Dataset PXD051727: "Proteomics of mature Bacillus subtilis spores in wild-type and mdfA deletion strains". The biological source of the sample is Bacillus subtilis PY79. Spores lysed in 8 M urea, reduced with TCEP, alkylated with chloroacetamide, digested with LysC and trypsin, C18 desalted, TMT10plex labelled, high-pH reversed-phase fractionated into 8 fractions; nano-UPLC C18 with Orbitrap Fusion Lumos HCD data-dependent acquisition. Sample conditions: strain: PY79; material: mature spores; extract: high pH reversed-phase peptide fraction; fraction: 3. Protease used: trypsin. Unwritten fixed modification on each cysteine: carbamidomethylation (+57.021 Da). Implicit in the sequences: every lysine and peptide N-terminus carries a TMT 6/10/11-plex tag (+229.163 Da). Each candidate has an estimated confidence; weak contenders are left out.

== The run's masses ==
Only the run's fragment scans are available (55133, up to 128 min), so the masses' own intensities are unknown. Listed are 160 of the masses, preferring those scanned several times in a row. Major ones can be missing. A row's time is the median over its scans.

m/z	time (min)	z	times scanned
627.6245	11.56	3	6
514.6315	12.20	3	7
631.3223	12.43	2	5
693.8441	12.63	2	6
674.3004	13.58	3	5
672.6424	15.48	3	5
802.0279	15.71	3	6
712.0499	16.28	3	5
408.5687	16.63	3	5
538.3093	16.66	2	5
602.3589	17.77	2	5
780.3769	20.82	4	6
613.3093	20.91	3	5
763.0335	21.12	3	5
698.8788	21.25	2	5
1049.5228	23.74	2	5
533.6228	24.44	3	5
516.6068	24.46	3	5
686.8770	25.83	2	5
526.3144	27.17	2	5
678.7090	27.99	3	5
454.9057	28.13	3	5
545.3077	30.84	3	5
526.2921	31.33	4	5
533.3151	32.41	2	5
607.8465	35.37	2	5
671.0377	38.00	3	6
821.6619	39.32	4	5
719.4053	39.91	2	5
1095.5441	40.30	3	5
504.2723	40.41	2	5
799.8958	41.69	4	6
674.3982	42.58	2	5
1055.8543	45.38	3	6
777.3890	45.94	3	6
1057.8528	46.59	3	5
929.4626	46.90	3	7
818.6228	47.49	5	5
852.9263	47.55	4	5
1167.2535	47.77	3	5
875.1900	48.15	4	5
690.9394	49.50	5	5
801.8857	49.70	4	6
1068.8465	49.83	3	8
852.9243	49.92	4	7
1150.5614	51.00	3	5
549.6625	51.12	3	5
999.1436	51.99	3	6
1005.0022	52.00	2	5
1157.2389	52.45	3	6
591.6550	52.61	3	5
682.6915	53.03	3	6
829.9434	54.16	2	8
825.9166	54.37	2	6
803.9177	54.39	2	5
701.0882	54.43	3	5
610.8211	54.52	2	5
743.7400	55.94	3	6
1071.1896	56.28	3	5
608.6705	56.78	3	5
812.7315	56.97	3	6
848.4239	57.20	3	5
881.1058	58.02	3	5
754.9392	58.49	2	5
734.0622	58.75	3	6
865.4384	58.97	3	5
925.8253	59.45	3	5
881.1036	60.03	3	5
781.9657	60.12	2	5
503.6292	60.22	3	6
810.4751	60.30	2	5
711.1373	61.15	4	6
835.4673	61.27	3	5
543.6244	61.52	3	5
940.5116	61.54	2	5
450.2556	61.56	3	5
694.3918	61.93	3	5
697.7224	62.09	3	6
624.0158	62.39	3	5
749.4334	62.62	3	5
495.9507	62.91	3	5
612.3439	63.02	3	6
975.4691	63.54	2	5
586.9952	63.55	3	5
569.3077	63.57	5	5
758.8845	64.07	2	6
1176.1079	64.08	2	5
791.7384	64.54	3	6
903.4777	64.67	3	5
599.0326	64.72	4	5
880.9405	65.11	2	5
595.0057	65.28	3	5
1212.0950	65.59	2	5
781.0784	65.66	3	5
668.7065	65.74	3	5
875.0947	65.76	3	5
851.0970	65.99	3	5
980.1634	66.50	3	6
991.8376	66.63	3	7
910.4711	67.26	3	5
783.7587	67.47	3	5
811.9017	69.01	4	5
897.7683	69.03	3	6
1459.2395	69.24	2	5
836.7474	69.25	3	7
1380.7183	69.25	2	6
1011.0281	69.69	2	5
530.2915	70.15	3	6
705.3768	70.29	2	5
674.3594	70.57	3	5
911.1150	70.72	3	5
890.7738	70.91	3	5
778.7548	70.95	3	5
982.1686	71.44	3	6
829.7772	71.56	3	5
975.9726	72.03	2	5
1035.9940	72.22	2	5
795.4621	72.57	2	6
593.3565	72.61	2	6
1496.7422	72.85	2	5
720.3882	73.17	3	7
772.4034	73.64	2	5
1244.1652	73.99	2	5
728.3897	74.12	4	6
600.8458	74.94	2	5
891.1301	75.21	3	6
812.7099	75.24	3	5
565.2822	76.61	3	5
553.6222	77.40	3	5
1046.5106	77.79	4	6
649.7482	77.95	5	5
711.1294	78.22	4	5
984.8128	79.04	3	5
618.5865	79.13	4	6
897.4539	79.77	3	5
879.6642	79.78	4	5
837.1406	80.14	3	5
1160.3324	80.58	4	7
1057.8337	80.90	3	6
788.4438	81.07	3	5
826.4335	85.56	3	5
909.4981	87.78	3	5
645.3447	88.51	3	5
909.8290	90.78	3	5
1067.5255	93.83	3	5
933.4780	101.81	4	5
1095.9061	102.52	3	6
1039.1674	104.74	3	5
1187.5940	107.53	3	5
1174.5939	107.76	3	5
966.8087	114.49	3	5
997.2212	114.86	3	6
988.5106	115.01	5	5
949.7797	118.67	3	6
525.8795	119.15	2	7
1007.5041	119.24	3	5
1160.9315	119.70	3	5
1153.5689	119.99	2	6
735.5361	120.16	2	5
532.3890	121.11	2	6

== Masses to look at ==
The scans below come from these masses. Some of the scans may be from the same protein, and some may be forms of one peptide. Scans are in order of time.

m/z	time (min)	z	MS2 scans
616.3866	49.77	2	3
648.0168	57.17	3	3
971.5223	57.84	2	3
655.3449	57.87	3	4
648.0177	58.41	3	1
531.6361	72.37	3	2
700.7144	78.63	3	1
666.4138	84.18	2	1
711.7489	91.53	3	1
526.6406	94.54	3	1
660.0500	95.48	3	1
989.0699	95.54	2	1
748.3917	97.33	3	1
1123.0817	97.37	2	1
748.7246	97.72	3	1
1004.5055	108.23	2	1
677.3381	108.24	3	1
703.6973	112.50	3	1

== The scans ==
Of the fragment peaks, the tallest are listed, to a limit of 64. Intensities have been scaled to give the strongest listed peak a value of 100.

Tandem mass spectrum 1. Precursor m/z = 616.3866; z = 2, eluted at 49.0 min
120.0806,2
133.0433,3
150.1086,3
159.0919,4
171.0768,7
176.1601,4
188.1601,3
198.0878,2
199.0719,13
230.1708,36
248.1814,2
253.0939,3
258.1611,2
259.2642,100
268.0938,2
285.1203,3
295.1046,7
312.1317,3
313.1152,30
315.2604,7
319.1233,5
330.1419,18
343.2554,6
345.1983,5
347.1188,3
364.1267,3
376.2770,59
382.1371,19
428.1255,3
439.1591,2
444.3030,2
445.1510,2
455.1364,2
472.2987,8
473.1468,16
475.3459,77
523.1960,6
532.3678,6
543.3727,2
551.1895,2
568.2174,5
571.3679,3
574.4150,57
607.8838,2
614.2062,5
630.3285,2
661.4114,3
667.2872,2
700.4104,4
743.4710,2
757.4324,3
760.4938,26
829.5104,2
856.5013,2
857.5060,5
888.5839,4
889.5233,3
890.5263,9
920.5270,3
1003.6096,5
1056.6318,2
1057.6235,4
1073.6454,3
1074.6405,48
Best match: IEVEGVK - 99%
From: Translation initiation factor IF-2 (infB, P17889)
Peak annotations:
ion	m/z
cleaved tag	230.17
a1	315.26
b1	343.26
y1	376.28
a2	444.30
b2	472.30
y2	475.35
y3	532.37
a3	543.37
b3	571.37
y4	661.41
b4	700.41
b5	757.43
b6	856.50
y6	889.52

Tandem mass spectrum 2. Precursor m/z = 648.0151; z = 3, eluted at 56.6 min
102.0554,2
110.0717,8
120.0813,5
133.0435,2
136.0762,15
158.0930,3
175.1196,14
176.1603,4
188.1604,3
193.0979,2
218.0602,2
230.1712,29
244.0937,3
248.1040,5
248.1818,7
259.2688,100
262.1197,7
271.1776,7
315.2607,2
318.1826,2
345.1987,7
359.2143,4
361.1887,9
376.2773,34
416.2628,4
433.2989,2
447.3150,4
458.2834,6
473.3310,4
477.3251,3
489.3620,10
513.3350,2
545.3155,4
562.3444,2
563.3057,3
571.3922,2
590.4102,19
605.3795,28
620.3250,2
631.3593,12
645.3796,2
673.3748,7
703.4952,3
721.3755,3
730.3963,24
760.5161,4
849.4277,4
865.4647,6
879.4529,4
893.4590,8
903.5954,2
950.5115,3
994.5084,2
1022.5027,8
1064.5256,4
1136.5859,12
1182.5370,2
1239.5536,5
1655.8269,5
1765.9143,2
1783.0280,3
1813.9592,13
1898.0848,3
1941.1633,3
Best match: EVSQGYECGITIK - 99%
From: Translation initiation factor IF-2 (infB, P17889)
Peak annotations:
ion	m/z
Imm-E	102.06
Imm-C(cam)	133.04
Imm-Y	136.08
cleaved tag	230.17
b1	359.21
y1	376.28
b2	458.28
y2	489.36
b3	545.32
y3	590.41
a4	645.38
b4	673.37
y4	703.50
b5	730.40
y5	760.52
a6	865.46
b6	893.46
a7	994.51
b7	1022.50
b8	1182.54
b9	1239.55

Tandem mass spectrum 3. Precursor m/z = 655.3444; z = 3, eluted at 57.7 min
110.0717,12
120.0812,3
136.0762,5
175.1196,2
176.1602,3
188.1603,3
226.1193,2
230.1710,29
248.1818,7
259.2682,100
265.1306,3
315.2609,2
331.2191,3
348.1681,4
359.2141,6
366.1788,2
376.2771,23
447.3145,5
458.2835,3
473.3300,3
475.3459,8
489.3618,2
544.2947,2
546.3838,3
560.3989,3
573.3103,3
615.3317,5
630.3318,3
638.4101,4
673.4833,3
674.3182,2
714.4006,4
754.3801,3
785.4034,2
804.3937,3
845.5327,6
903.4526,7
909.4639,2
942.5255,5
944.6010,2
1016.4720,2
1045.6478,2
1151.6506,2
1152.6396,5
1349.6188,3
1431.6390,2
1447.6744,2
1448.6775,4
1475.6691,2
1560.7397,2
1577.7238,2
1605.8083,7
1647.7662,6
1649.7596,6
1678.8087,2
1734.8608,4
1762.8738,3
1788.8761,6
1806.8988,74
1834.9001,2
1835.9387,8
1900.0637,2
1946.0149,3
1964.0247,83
Best match: unidentified

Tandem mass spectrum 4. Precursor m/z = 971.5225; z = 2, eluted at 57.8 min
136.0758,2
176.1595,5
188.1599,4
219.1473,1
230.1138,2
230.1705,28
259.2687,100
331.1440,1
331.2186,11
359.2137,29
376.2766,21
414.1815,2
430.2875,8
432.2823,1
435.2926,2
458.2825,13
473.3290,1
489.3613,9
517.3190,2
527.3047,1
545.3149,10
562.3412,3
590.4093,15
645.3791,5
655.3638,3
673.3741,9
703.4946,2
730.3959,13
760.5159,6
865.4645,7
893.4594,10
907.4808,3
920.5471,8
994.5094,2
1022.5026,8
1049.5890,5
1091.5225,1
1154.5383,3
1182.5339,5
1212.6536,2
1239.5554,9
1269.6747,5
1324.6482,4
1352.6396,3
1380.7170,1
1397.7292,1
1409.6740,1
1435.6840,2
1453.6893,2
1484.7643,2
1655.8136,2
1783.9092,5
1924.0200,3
The same neutral mass as scan 2, in a different charge state. The peaks in common include that scan's b7, b8, b9, y1, y2, y3, y4 and y5.
Best match: EVSQGYECGITIK - 99%
From: Translation initiation factor IF-2 (infB, P17889)
Peak annotations:
ion	m/z
Imm-Y	136.08
cleaved tag	230.17
internal CGI	331.14
a1	331.22
b1	359.21
y1	376.28
a2	430.29
b2	458.28
y2	489.36
a3	517.32
b3-H2O	527.30
b3	545.31
y3	590.41
a4	645.38
b4-H2O	655.36
b4	673.37
y4	703.49
b5	730.40
y5	760.52
a6	865.46
b6	893.46
y6	920.55
a7	994.51
b7	1022.50
y7	1049.59
a8	1154.54
b8	1182.53
y8	1212.65
b9	1239.56
y9	1269.67
a10	1324.65
b10	1352.64
y10-NH3	1380.72
y10	1397.73
b11-H2O	1435.68
b11	1453.69
y11	1484.76

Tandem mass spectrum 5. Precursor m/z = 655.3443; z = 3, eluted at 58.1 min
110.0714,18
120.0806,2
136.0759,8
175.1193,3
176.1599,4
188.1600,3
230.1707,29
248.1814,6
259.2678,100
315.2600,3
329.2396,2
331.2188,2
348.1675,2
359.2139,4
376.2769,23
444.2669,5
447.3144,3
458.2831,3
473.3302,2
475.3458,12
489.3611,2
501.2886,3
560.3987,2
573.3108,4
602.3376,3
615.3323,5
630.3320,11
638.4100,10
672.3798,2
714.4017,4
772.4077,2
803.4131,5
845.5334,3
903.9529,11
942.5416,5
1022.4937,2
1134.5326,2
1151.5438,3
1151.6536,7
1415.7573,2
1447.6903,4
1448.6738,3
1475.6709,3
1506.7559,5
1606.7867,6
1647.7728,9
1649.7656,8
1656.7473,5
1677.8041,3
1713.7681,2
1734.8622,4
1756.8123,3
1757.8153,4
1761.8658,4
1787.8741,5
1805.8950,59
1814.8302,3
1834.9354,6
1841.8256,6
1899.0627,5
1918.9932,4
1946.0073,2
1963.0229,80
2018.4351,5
Best match: none found

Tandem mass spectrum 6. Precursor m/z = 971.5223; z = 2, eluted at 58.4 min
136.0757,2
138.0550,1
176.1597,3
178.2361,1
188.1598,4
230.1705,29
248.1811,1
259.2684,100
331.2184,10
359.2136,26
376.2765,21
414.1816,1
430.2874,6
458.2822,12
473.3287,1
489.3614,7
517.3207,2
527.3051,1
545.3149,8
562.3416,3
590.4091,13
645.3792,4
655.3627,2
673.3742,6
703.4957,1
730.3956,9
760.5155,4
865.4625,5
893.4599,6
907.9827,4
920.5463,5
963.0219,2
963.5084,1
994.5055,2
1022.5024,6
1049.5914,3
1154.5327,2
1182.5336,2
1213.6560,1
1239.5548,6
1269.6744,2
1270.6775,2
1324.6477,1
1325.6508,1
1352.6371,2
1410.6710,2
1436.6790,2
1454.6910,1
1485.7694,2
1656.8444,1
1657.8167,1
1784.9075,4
Same precursor as scan 4. Recurring here: that scan's y1, y2, y3, y4, y5, y6, y7 and y9.
Best match: EVSQGYECGITIK - 99%
From: Translation initiation factor IF-2 (infB, P17889)
Peak annotations:
ion	m/z
Imm-Y	136.08
cleaved tag	230.17
a1	331.22
b1	359.21
y1	376.28
a2	430.29
b2	458.28
y2	489.36
a3	517.32
b3-H2O	527.31
b3	545.31
y3	590.41
a4	645.38
b4-H2O	655.36
b4	673.37
y4	703.50
b5	730.40
y5	760.52
a6	865.46
b6	893.46
y6	920.55
a7	994.51
b7	1022.50
y7	1049.59
a8	1154.53
b8	1182.53
b9	1239.55
y9	1269.67
y9 M+1	1270.68
a10	1324.65
a10 M+1	1325.65
b10	1352.64

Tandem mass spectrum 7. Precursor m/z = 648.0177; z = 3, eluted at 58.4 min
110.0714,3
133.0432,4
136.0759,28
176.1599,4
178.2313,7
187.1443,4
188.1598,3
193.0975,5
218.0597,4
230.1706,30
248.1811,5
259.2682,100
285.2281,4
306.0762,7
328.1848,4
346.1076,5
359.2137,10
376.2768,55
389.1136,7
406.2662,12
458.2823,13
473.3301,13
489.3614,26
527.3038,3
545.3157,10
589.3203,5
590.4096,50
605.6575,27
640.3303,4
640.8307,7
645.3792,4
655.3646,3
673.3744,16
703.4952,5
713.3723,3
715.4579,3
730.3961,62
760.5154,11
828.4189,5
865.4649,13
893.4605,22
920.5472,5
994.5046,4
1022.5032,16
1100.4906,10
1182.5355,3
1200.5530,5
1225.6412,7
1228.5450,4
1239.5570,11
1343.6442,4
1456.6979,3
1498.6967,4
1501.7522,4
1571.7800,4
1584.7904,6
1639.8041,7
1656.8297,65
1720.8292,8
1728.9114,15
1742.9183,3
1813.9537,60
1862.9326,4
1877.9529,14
The same neutral mass as scan 4, at another charge. Recurring here: scan 4's b8, b9, y1, y2, y3, y4, y5 and y6.
Best match: EVSQGYECGITIK - 99%
From: Translation initiation factor IF-2 (infB, P17889)
Peak annotations:
ion	m/z
Imm-C(cam)	133.04
Imm-Y	136.08
internal CG	218.06
cleaved tag	230.17
b1	359.21
y1	376.28
b2	458.28
y2	489.36
b3-H2O	527.30
b3	545.32
y3	590.41
a4	645.38
b4-H2O	655.36
b4	673.37
y4	703.50
b5-NH3	713.37
b5	730.40
y5	760.52
a6	865.46
b6	893.46
y6	920.55
a7	994.50
b7	1022.50
b8	1182.54
b9	1239.56

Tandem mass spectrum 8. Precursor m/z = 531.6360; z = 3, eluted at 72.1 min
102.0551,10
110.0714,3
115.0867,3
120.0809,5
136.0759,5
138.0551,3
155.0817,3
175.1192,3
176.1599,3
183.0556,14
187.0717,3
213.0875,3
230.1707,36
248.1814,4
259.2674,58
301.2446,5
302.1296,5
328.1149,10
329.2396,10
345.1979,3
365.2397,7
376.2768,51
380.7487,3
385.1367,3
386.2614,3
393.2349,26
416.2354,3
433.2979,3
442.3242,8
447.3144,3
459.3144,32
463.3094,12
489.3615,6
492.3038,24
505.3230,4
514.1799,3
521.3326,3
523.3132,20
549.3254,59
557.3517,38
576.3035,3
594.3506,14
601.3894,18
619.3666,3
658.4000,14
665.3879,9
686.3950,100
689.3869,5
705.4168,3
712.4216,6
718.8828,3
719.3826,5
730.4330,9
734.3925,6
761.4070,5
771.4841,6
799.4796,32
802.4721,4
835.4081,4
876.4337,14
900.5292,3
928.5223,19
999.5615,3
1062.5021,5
Best match: VIDEIEAAM[Oxidation]K - 99%
From: Translation initiation factor IF-2 (infB, P17889)
Peak annotations:
ion	m/z
Imm-E	102.06
cleaved tag	230.17
a1	301.24
b1	329.24
y1	376.28
b2	442.32
y2-CH4SO	459.31
y2	523.31
b3	557.35
y3	594.35
y4-CH4SO	601.39
a4	658.40
y4	665.39
b4	686.40
y5-CH4SO	730.43
a5	771.48
b5	799.48
a6	900.53
b6	928.52
b7	999.56

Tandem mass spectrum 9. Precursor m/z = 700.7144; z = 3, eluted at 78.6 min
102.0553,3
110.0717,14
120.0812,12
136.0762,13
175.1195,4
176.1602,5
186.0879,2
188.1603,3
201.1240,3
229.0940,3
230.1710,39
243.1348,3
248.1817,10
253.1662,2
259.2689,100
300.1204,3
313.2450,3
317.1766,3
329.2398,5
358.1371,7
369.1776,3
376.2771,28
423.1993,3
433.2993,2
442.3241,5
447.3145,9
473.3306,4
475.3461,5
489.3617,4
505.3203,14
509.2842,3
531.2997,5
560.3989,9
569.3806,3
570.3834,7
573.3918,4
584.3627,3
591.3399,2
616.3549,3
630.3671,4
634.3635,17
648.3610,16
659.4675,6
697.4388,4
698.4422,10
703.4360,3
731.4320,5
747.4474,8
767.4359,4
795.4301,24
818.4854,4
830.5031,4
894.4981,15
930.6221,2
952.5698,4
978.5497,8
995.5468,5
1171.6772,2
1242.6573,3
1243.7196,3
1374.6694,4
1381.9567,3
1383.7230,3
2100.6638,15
Best match: TM[Oxidation]LGFVTTDAAIEEK - 99%
From: Arginine biosynthesis bifunctional protein ArgJ (argJ, P36843)
Peak annotations:
ion	m/z
Imm-E	102.06
Imm-F	120.08
cleaved tag	230.17
y2++	253.17
y1	376.28
y2	505.32
b4-CH4SO	584.36
b3	591.34
y3-H2O	616.35
y3	634.36
b4	648.36
b5-CH4SO	731.43
y4	747.45
a5	767.44
b5	795.43
y5	818.49
b6-CH4SO	830.50
b6	894.50
b7	995.55

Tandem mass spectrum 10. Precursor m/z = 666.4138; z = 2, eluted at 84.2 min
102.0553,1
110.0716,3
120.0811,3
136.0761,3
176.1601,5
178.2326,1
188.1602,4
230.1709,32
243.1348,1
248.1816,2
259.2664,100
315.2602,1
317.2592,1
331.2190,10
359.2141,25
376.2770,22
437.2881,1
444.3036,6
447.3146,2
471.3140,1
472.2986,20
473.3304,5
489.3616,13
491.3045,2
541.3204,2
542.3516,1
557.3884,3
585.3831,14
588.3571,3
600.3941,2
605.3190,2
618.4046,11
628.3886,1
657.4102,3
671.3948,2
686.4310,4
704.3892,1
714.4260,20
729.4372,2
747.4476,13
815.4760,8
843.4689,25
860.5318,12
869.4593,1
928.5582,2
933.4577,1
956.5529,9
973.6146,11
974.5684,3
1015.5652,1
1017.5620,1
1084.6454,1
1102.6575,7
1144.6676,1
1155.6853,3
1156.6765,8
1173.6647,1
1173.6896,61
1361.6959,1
Best match: ELLEELK - 90%
From: Nucleotide-binding protein YvcJ (yvcJ, O06973)
Peak annotations:
ion	m/z
Imm-E	102.06
cleaved tag	230.17
internal LE	243.13
a1	331.22
b1	359.21
y1	376.28
a2	444.30
b2	472.30
y2	489.36
a3	557.39
b3	585.38
y3-H2O	600.39
y3	618.40
p-H2O++	657.41
a4	686.43
b4	714.43
y4-H2O	729.44
y4	747.45
a5	815.48
b5	843.47
y5	860.53
a6	928.56
b6	956.55
y6	973.61

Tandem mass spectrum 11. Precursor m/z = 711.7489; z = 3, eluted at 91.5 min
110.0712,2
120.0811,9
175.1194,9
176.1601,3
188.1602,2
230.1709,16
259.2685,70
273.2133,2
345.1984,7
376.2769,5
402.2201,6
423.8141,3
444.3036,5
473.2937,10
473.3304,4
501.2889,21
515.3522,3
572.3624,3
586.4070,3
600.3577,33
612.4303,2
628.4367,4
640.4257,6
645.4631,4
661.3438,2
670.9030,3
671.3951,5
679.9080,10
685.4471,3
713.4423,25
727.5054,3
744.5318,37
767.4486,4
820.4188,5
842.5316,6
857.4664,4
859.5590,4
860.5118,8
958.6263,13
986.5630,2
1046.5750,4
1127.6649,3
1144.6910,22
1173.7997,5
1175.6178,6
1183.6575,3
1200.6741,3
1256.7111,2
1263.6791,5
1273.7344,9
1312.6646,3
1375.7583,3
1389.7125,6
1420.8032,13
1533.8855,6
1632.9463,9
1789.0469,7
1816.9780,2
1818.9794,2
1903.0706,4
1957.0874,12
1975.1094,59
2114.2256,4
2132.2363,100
Best match: DGVVIFEGEVDVLKR - 99%
From: Translation initiation factor IF-2 (infB, P17889)
Peak annotations:
ion	m/z
Imm-F	120.08
y1	175.12
cleaved tag	230.17
b1	345.20
b2	402.22
a3	473.29
b3	501.29
y2-NH3	515.35
a4	572.36
b4	600.36
y3-NH3	628.44
y3	645.46
a5	685.45
b5	713.44
y4-NH3	727.51
y4	744.53
y11++	767.45
y5-NH3	842.53
y5	859.56
b6	860.51
y6	958.63
b8	1046.58
y8-NH3	1127.66
y8	1144.69
b9	1175.62
y9-NH3	1256.71
y9	1273.73
b11	1389.71
y10	1420.80
y11	1533.89
y12	1632.95
y14	1789.05

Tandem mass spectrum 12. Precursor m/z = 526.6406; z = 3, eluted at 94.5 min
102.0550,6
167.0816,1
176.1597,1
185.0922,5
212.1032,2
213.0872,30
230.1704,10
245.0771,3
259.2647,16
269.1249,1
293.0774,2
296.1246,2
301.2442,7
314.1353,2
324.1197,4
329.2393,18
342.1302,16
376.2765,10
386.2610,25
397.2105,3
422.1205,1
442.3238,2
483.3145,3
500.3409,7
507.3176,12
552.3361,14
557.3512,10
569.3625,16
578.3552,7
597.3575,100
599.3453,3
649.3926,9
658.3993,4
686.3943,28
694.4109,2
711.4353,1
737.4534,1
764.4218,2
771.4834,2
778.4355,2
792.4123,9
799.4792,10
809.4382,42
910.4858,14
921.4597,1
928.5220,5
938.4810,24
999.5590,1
Best match: VIDEIEAAMK via the M+1 peak - 99%
From: Translation initiation factor IF-2 (infB, P17889)
Peak annotations:
ion	m/z
Imm-E	102.06
cleaved tag	230.17
a1	301.24
b1	329.24
y1	376.28
b2	442.32
y2	507.32
b3	557.35
y3	578.36
y4	649.39
a4	658.40
b4	686.39
a5	771.48
y5	778.44
b5	799.48
b6	928.52
b7	999.56

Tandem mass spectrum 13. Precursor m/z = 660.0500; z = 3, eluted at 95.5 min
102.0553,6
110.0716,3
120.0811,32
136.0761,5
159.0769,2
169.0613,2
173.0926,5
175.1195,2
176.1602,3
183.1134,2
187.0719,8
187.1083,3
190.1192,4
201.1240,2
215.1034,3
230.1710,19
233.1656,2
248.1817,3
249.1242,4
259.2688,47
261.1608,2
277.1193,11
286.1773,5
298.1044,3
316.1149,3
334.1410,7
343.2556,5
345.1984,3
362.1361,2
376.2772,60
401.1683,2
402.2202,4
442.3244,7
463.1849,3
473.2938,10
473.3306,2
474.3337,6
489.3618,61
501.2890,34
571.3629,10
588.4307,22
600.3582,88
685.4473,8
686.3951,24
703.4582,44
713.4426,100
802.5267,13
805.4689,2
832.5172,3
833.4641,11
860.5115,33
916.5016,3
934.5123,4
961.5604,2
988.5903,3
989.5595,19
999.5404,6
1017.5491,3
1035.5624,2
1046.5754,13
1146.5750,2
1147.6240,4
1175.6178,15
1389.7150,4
Best match: DGVVIFEGEVDVLK via the M+1 peak - 99%
From: Translation initiation factor IF-2 (infB, P17889)
Peak annotations:
ion	m/z
Imm-E	102.06
Imm-F	120.08
internal EG-CO	159.08
internal EG-H2O	169.06
internal EG	187.07
internal VD-CO	187.11
internal VD	215.10
cleaved tag	230.17
internal IF-CO	233.17
internal FE-CO	249.12
internal IF	261.16
internal FE	277.12
internal EGE-H2O	298.10
internal EGE	316.11
internal FEG	334.14
b1	345.20
y1	376.28
internal GEVD	401.17
b2	402.22
internal FEGE	463.18
a3	473.29
y2	489.36
b3	501.29
y3	588.43
b4	600.36
y4-H2O	685.45
y4	703.46
b5	713.44
y5	802.53
a6	832.52
b6	860.51
a7	961.56
y7	988.59
b7	989.56
b8	1046.58
a9	1147.62
b9	1175.62
b11	1389.72

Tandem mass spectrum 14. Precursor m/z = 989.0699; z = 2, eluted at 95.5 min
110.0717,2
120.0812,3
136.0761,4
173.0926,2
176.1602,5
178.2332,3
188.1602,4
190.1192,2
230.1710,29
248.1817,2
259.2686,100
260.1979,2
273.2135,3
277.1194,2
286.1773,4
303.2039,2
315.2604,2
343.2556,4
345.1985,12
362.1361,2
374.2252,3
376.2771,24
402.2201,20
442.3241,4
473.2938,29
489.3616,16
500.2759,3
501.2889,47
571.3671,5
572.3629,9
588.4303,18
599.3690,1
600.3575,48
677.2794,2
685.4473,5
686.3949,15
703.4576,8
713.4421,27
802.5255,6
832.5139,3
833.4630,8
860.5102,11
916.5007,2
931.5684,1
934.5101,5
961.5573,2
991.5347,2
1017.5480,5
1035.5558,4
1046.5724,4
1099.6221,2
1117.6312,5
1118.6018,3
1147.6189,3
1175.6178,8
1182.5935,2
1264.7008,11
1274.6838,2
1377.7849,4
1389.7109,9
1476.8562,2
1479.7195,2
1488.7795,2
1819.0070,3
Compared with scan 11, the neutral mass is about 156.10 Da lighter. Shared peaks include that scan's b2, b3, b4, b5, b6, b8, b9 and b11. Shifted by that mass: that scan's y3 to 489.36 (y2 here), y4 to 588.43 (y3 here), y5 to 703.46 (y4 here), y6 to 802.53 (y5 here), y9 to 1117.63 (y8 here).
Best match: DGVVIFEGEVDVLK - 99%
From: Translation initiation factor IF-2 (infB, P17889)
Peak annotations:
ion	m/z
Imm-F	120.08
cleaved tag	230.17
internal FE	277.12
b1	345.20
a2	374.23
y1	376.28
b2	402.22
a3	473.29
y2	489.36
b3	501.29
a4	572.36
y3	588.43
b4	600.36
y4-H2O	685.45
y4	703.46
b5	713.44
y5	802.53
a6	832.51
b6	860.51
y6	931.57
b8	1046.57
y8-H2O	1099.62
y8	1117.63
a9	1147.62
b9	1175.62
y9	1264.70
b10	1274.68
y10	1377.78
b11	1389.71
y11	1476.86
b12	1488.78

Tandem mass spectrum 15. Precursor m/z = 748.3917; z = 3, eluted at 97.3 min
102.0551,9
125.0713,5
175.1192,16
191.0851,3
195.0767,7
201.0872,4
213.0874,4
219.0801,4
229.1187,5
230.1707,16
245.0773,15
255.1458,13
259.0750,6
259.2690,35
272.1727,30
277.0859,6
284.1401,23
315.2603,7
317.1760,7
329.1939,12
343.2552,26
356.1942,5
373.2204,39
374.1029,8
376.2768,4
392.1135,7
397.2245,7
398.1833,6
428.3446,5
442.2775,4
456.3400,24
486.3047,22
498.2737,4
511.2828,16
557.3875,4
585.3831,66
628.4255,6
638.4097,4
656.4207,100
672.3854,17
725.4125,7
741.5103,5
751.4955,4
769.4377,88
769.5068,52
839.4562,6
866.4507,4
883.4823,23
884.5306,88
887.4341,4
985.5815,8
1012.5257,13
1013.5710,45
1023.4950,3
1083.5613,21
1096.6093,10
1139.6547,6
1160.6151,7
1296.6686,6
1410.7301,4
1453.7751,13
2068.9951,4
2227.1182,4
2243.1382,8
Best match: LIEALDEM[Oxidation]AENPWITPR - 99%
From: Nucleotide-binding protein YvcJ (yvcJ, O06973)
Peak annotations:
ion	m/z
Imm-E	102.06
y1	175.12
internal M[Oxidation]A-CO	191.09
internal EA	201.09
internal M[Oxidation]A	219.08
internal LD	229.12
cleaved tag	230.17
internal DE	245.08
y2-NH3	255.15
internal EM[Oxidation]-H2O	259.08
y2	272.17
internal EM[Oxidation]	277.09
internal PW	284.14
a1	315.26
b1	343.26
y3-NH3	356.19
y3	373.22
internal DEM[Oxidation]-H2O	374.10
internal DEM[Oxidation]	392.11
internal PWI	397.22
internal NPW	398.18
a2	428.34
b2	456.34
y4	486.30
internal PWIT	498.27
a3	557.39
b3	585.38
a4	628.43
b4-H2O	638.41
b4	656.42
y5	672.39
a5	741.51
b5-H2O	751.50
y6	769.44
b5	769.51
y7-NH3	866.45
y7	883.48
b6	884.53
a7	985.58
y8	1012.53
b7	1013.57
y9	1083.56
b8-CH4SO	1096.61
b8	1160.62
b11-CH4SO	1410.73

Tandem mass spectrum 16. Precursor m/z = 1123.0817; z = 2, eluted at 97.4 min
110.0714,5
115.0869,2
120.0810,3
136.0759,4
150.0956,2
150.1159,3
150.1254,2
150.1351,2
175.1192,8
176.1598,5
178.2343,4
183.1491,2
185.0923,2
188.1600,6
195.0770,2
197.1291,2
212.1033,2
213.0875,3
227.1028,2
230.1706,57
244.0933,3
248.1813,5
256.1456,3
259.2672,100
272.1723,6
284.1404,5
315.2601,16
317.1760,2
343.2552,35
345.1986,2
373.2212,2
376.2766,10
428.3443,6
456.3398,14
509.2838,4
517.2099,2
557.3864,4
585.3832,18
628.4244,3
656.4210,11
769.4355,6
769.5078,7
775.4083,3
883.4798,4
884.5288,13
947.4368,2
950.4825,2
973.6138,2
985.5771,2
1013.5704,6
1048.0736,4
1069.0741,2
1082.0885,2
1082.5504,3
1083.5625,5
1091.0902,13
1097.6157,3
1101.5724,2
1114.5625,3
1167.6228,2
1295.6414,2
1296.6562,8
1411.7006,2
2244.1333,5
Best match: LIEALDEM[Oxidation]AENPWITPR via the M+2 peak - 99%
From: Nucleotide-binding protein YvcJ (yvcJ, O06973)
Peak annotations:
ion	m/z
y1	175.12
cleaved tag	230.17
y2	272.17
a1	315.26
b1	343.26
y3	373.22
a2	428.34
b2	456.34
a3	557.39
b3	585.38
a4	628.42
b4	656.42
y6	769.44
b5	769.51
y7	883.48
b6	884.53
a7	985.58
b7	1013.57
y9	1083.56
y11-CH4SO	1295.64

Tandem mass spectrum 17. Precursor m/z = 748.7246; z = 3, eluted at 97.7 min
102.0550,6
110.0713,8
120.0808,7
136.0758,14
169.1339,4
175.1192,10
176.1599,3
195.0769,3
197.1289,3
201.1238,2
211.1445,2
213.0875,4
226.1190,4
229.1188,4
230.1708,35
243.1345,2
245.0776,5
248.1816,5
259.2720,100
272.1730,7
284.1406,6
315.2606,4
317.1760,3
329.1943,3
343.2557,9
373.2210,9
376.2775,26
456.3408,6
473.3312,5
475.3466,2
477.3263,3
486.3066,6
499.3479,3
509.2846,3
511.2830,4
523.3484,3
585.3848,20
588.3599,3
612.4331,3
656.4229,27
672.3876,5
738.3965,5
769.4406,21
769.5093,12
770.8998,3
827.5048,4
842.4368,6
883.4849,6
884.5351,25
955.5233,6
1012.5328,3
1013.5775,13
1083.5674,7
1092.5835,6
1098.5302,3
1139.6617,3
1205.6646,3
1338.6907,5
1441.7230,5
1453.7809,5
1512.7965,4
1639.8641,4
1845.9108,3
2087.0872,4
Best match: LIEALDEM[Oxidation]AENPWITPR via the M+1 peak - 99%
From: Nucleotide-binding protein YvcJ (yvcJ, O06973)
Peak annotations:
ion	m/z
Imm-E	102.06
y1	175.12
cleaved tag	230.17
y2	272.17
a1	315.26
b1	343.26
y3	373.22
b2	456.34
y4	486.31
b3	585.38
b4	656.42
y5	672.39
y6	769.44
b5	769.51
y7	883.48
b6	884.54
y8	1012.53
b7	1013.58
y9	1083.57

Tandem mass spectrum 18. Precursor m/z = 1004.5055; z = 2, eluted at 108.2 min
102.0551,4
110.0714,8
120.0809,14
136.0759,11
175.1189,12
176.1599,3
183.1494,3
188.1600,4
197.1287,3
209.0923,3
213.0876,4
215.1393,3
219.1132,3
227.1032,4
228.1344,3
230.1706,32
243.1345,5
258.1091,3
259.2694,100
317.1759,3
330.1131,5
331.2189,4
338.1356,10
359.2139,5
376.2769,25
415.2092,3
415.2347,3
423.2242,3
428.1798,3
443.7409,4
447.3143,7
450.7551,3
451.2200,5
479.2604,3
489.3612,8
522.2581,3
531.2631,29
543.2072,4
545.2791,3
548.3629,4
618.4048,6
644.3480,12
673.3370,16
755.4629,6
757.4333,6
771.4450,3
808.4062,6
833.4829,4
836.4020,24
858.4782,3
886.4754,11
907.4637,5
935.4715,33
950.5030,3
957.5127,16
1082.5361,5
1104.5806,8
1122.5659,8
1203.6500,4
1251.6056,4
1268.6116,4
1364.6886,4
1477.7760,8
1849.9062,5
Best match: EGDILEAFVMQEIER - 90%
From: Translation initiation factor IF-2 (infB, P17889)
Peak annotations:
ion	m/z
Imm-E	102.06
Imm-F	120.08
y1	175.12
cleaved tag	230.17
a1	331.22
b1	359.21
b3	531.26
b4	644.35
b5	757.43
a6	858.48
b6	886.48
b7	957.51
b8	1104.58
y9	1122.57
b9	1203.65
y10	1251.61
y11	1364.69
y12	1477.78

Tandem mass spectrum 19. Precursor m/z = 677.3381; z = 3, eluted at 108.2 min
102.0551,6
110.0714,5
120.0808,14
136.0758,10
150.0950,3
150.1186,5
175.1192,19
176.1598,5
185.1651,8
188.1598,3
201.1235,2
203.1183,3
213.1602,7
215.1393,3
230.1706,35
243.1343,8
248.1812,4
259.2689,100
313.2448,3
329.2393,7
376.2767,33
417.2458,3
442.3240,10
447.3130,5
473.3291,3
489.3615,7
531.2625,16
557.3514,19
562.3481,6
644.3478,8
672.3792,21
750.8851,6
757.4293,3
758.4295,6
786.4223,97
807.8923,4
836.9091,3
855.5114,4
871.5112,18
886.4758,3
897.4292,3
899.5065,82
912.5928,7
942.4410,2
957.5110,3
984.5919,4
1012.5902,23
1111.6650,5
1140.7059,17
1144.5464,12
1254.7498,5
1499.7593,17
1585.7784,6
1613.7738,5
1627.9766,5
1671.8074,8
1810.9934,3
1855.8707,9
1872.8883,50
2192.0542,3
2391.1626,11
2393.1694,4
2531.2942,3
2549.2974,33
Best match: EGDILEAFVMQEIER plus a sodium ion in place of a proton (+21.982 Da), site not determined - 40%
From: Translation initiation factor IF-2 (infB, P17889), if the peptide is right
Peak annotations:
ion	m/z
Imm-E	102.06
Imm-F	120.08
y1	175.12
cleaved tag	230.17
y3	417.25
b3	531.26
b4	644.35
b5	757.43
y13++	807.89
b6	886.48
b7	957.51
y9	1144.55
y12	1499.76
a12	1585.78
b12	1613.77
y14	1671.81

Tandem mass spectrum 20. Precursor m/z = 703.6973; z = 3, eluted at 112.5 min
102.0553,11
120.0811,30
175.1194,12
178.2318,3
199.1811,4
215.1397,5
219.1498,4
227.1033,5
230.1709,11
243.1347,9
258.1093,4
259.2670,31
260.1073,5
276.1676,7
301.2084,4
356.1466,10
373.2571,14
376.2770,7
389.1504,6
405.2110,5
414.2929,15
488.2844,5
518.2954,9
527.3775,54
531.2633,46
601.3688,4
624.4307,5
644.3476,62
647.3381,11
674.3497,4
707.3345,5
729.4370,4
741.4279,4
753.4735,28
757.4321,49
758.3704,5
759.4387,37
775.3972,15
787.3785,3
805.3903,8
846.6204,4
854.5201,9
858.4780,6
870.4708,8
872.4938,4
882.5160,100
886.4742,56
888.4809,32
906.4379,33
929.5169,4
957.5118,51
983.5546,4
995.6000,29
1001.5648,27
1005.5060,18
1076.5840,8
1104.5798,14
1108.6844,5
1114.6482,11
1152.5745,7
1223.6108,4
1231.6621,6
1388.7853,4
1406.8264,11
Relative to scan 18, this peptide measures about 101.07 Da heavier. Shared peaks include that scan's b3, b4, b5, b6, b7 and b8.
Best match: EGDILEAFVMQEIERT - 99%
From: Translation initiation factor IF-2 (infB, P17889)
Peak annotations:
ion	m/z
y1-H2O	102.06
Imm-F	120.08
internal LE-CO	215.14
cleaved tag	230.17
internal LE	243.13
internal QE	258.11
internal MQ	260.11
y2	276.17
internal MQE	389.15
y3	405.21
y4	518.30
b3	531.26
b4	644.35
y5	647.34
a5	729.44
b5	757.43
y6-NH3	758.37
y6	775.40
a6	858.48
b6	886.47
y7	906.44
a7	929.52
b7	957.51
y8	1005.51
a8	1076.58
b8	1104.58
y9	1152.57
y10	1223.61

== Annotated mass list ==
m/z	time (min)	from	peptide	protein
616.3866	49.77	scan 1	IEVEGVK	infB
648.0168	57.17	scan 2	EVSQGYECGITIK	infB
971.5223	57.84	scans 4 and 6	EVSQGYECGITIK	infB
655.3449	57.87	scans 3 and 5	no label	-
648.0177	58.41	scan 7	EVSQGYECGITIK	infB
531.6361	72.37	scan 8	VIDEIEAAM[Oxidation]K	infB
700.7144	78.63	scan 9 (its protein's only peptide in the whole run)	TM[Oxidation]LGFVTTDAAIEEK	argJ (rests on one peptide)
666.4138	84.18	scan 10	ELLEELK	yvcJ
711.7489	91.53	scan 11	DGVVIFEGEVDVLKR	infB
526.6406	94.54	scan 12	VIDEIEAAMK via the M+1 peak	infB
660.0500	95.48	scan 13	DGVVIFEGEVDVLK via the M+1 peak	infB
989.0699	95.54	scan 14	DGVVIFEGEVDVLK	infB
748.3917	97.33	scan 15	LIEALDEM[Oxidation]AENPWITPR	yvcJ
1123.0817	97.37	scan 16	LIEALDEM[Oxidation]AENPWITPR via the M+2 peak	yvcJ
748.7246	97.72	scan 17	LIEALDEM[Oxidation]AENPWITPR via the M+1 peak	yvcJ
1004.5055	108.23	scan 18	EGDILEAFVMQEIER	infB
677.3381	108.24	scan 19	EGDILEAFVMQEIER + a sodium ion in place of a proton (+21.982 Da) (site open) (only a guess)	infB, if the peptide is right
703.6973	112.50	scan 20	EGDILEAFVMQEIERT	infB

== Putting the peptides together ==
- Scans 1, 2, 4, 6, 7, 8, 11, 12, 13, 14, 18 and 20: 7 peptides of Translation initiation factor IF-2 (infB, P17889). These scans cover residues 539-545, 602-611, 661-675, 682-694 and 701-716 of its 716 residues. Scan 19 may belong here too.
- Scans 10, 15, 16 and 17: 2 peptides of Nucleotide-binding protein YvcJ (yvcJ, O06973). These scans cover residues 77-93 and 132-138 of its 295 residues.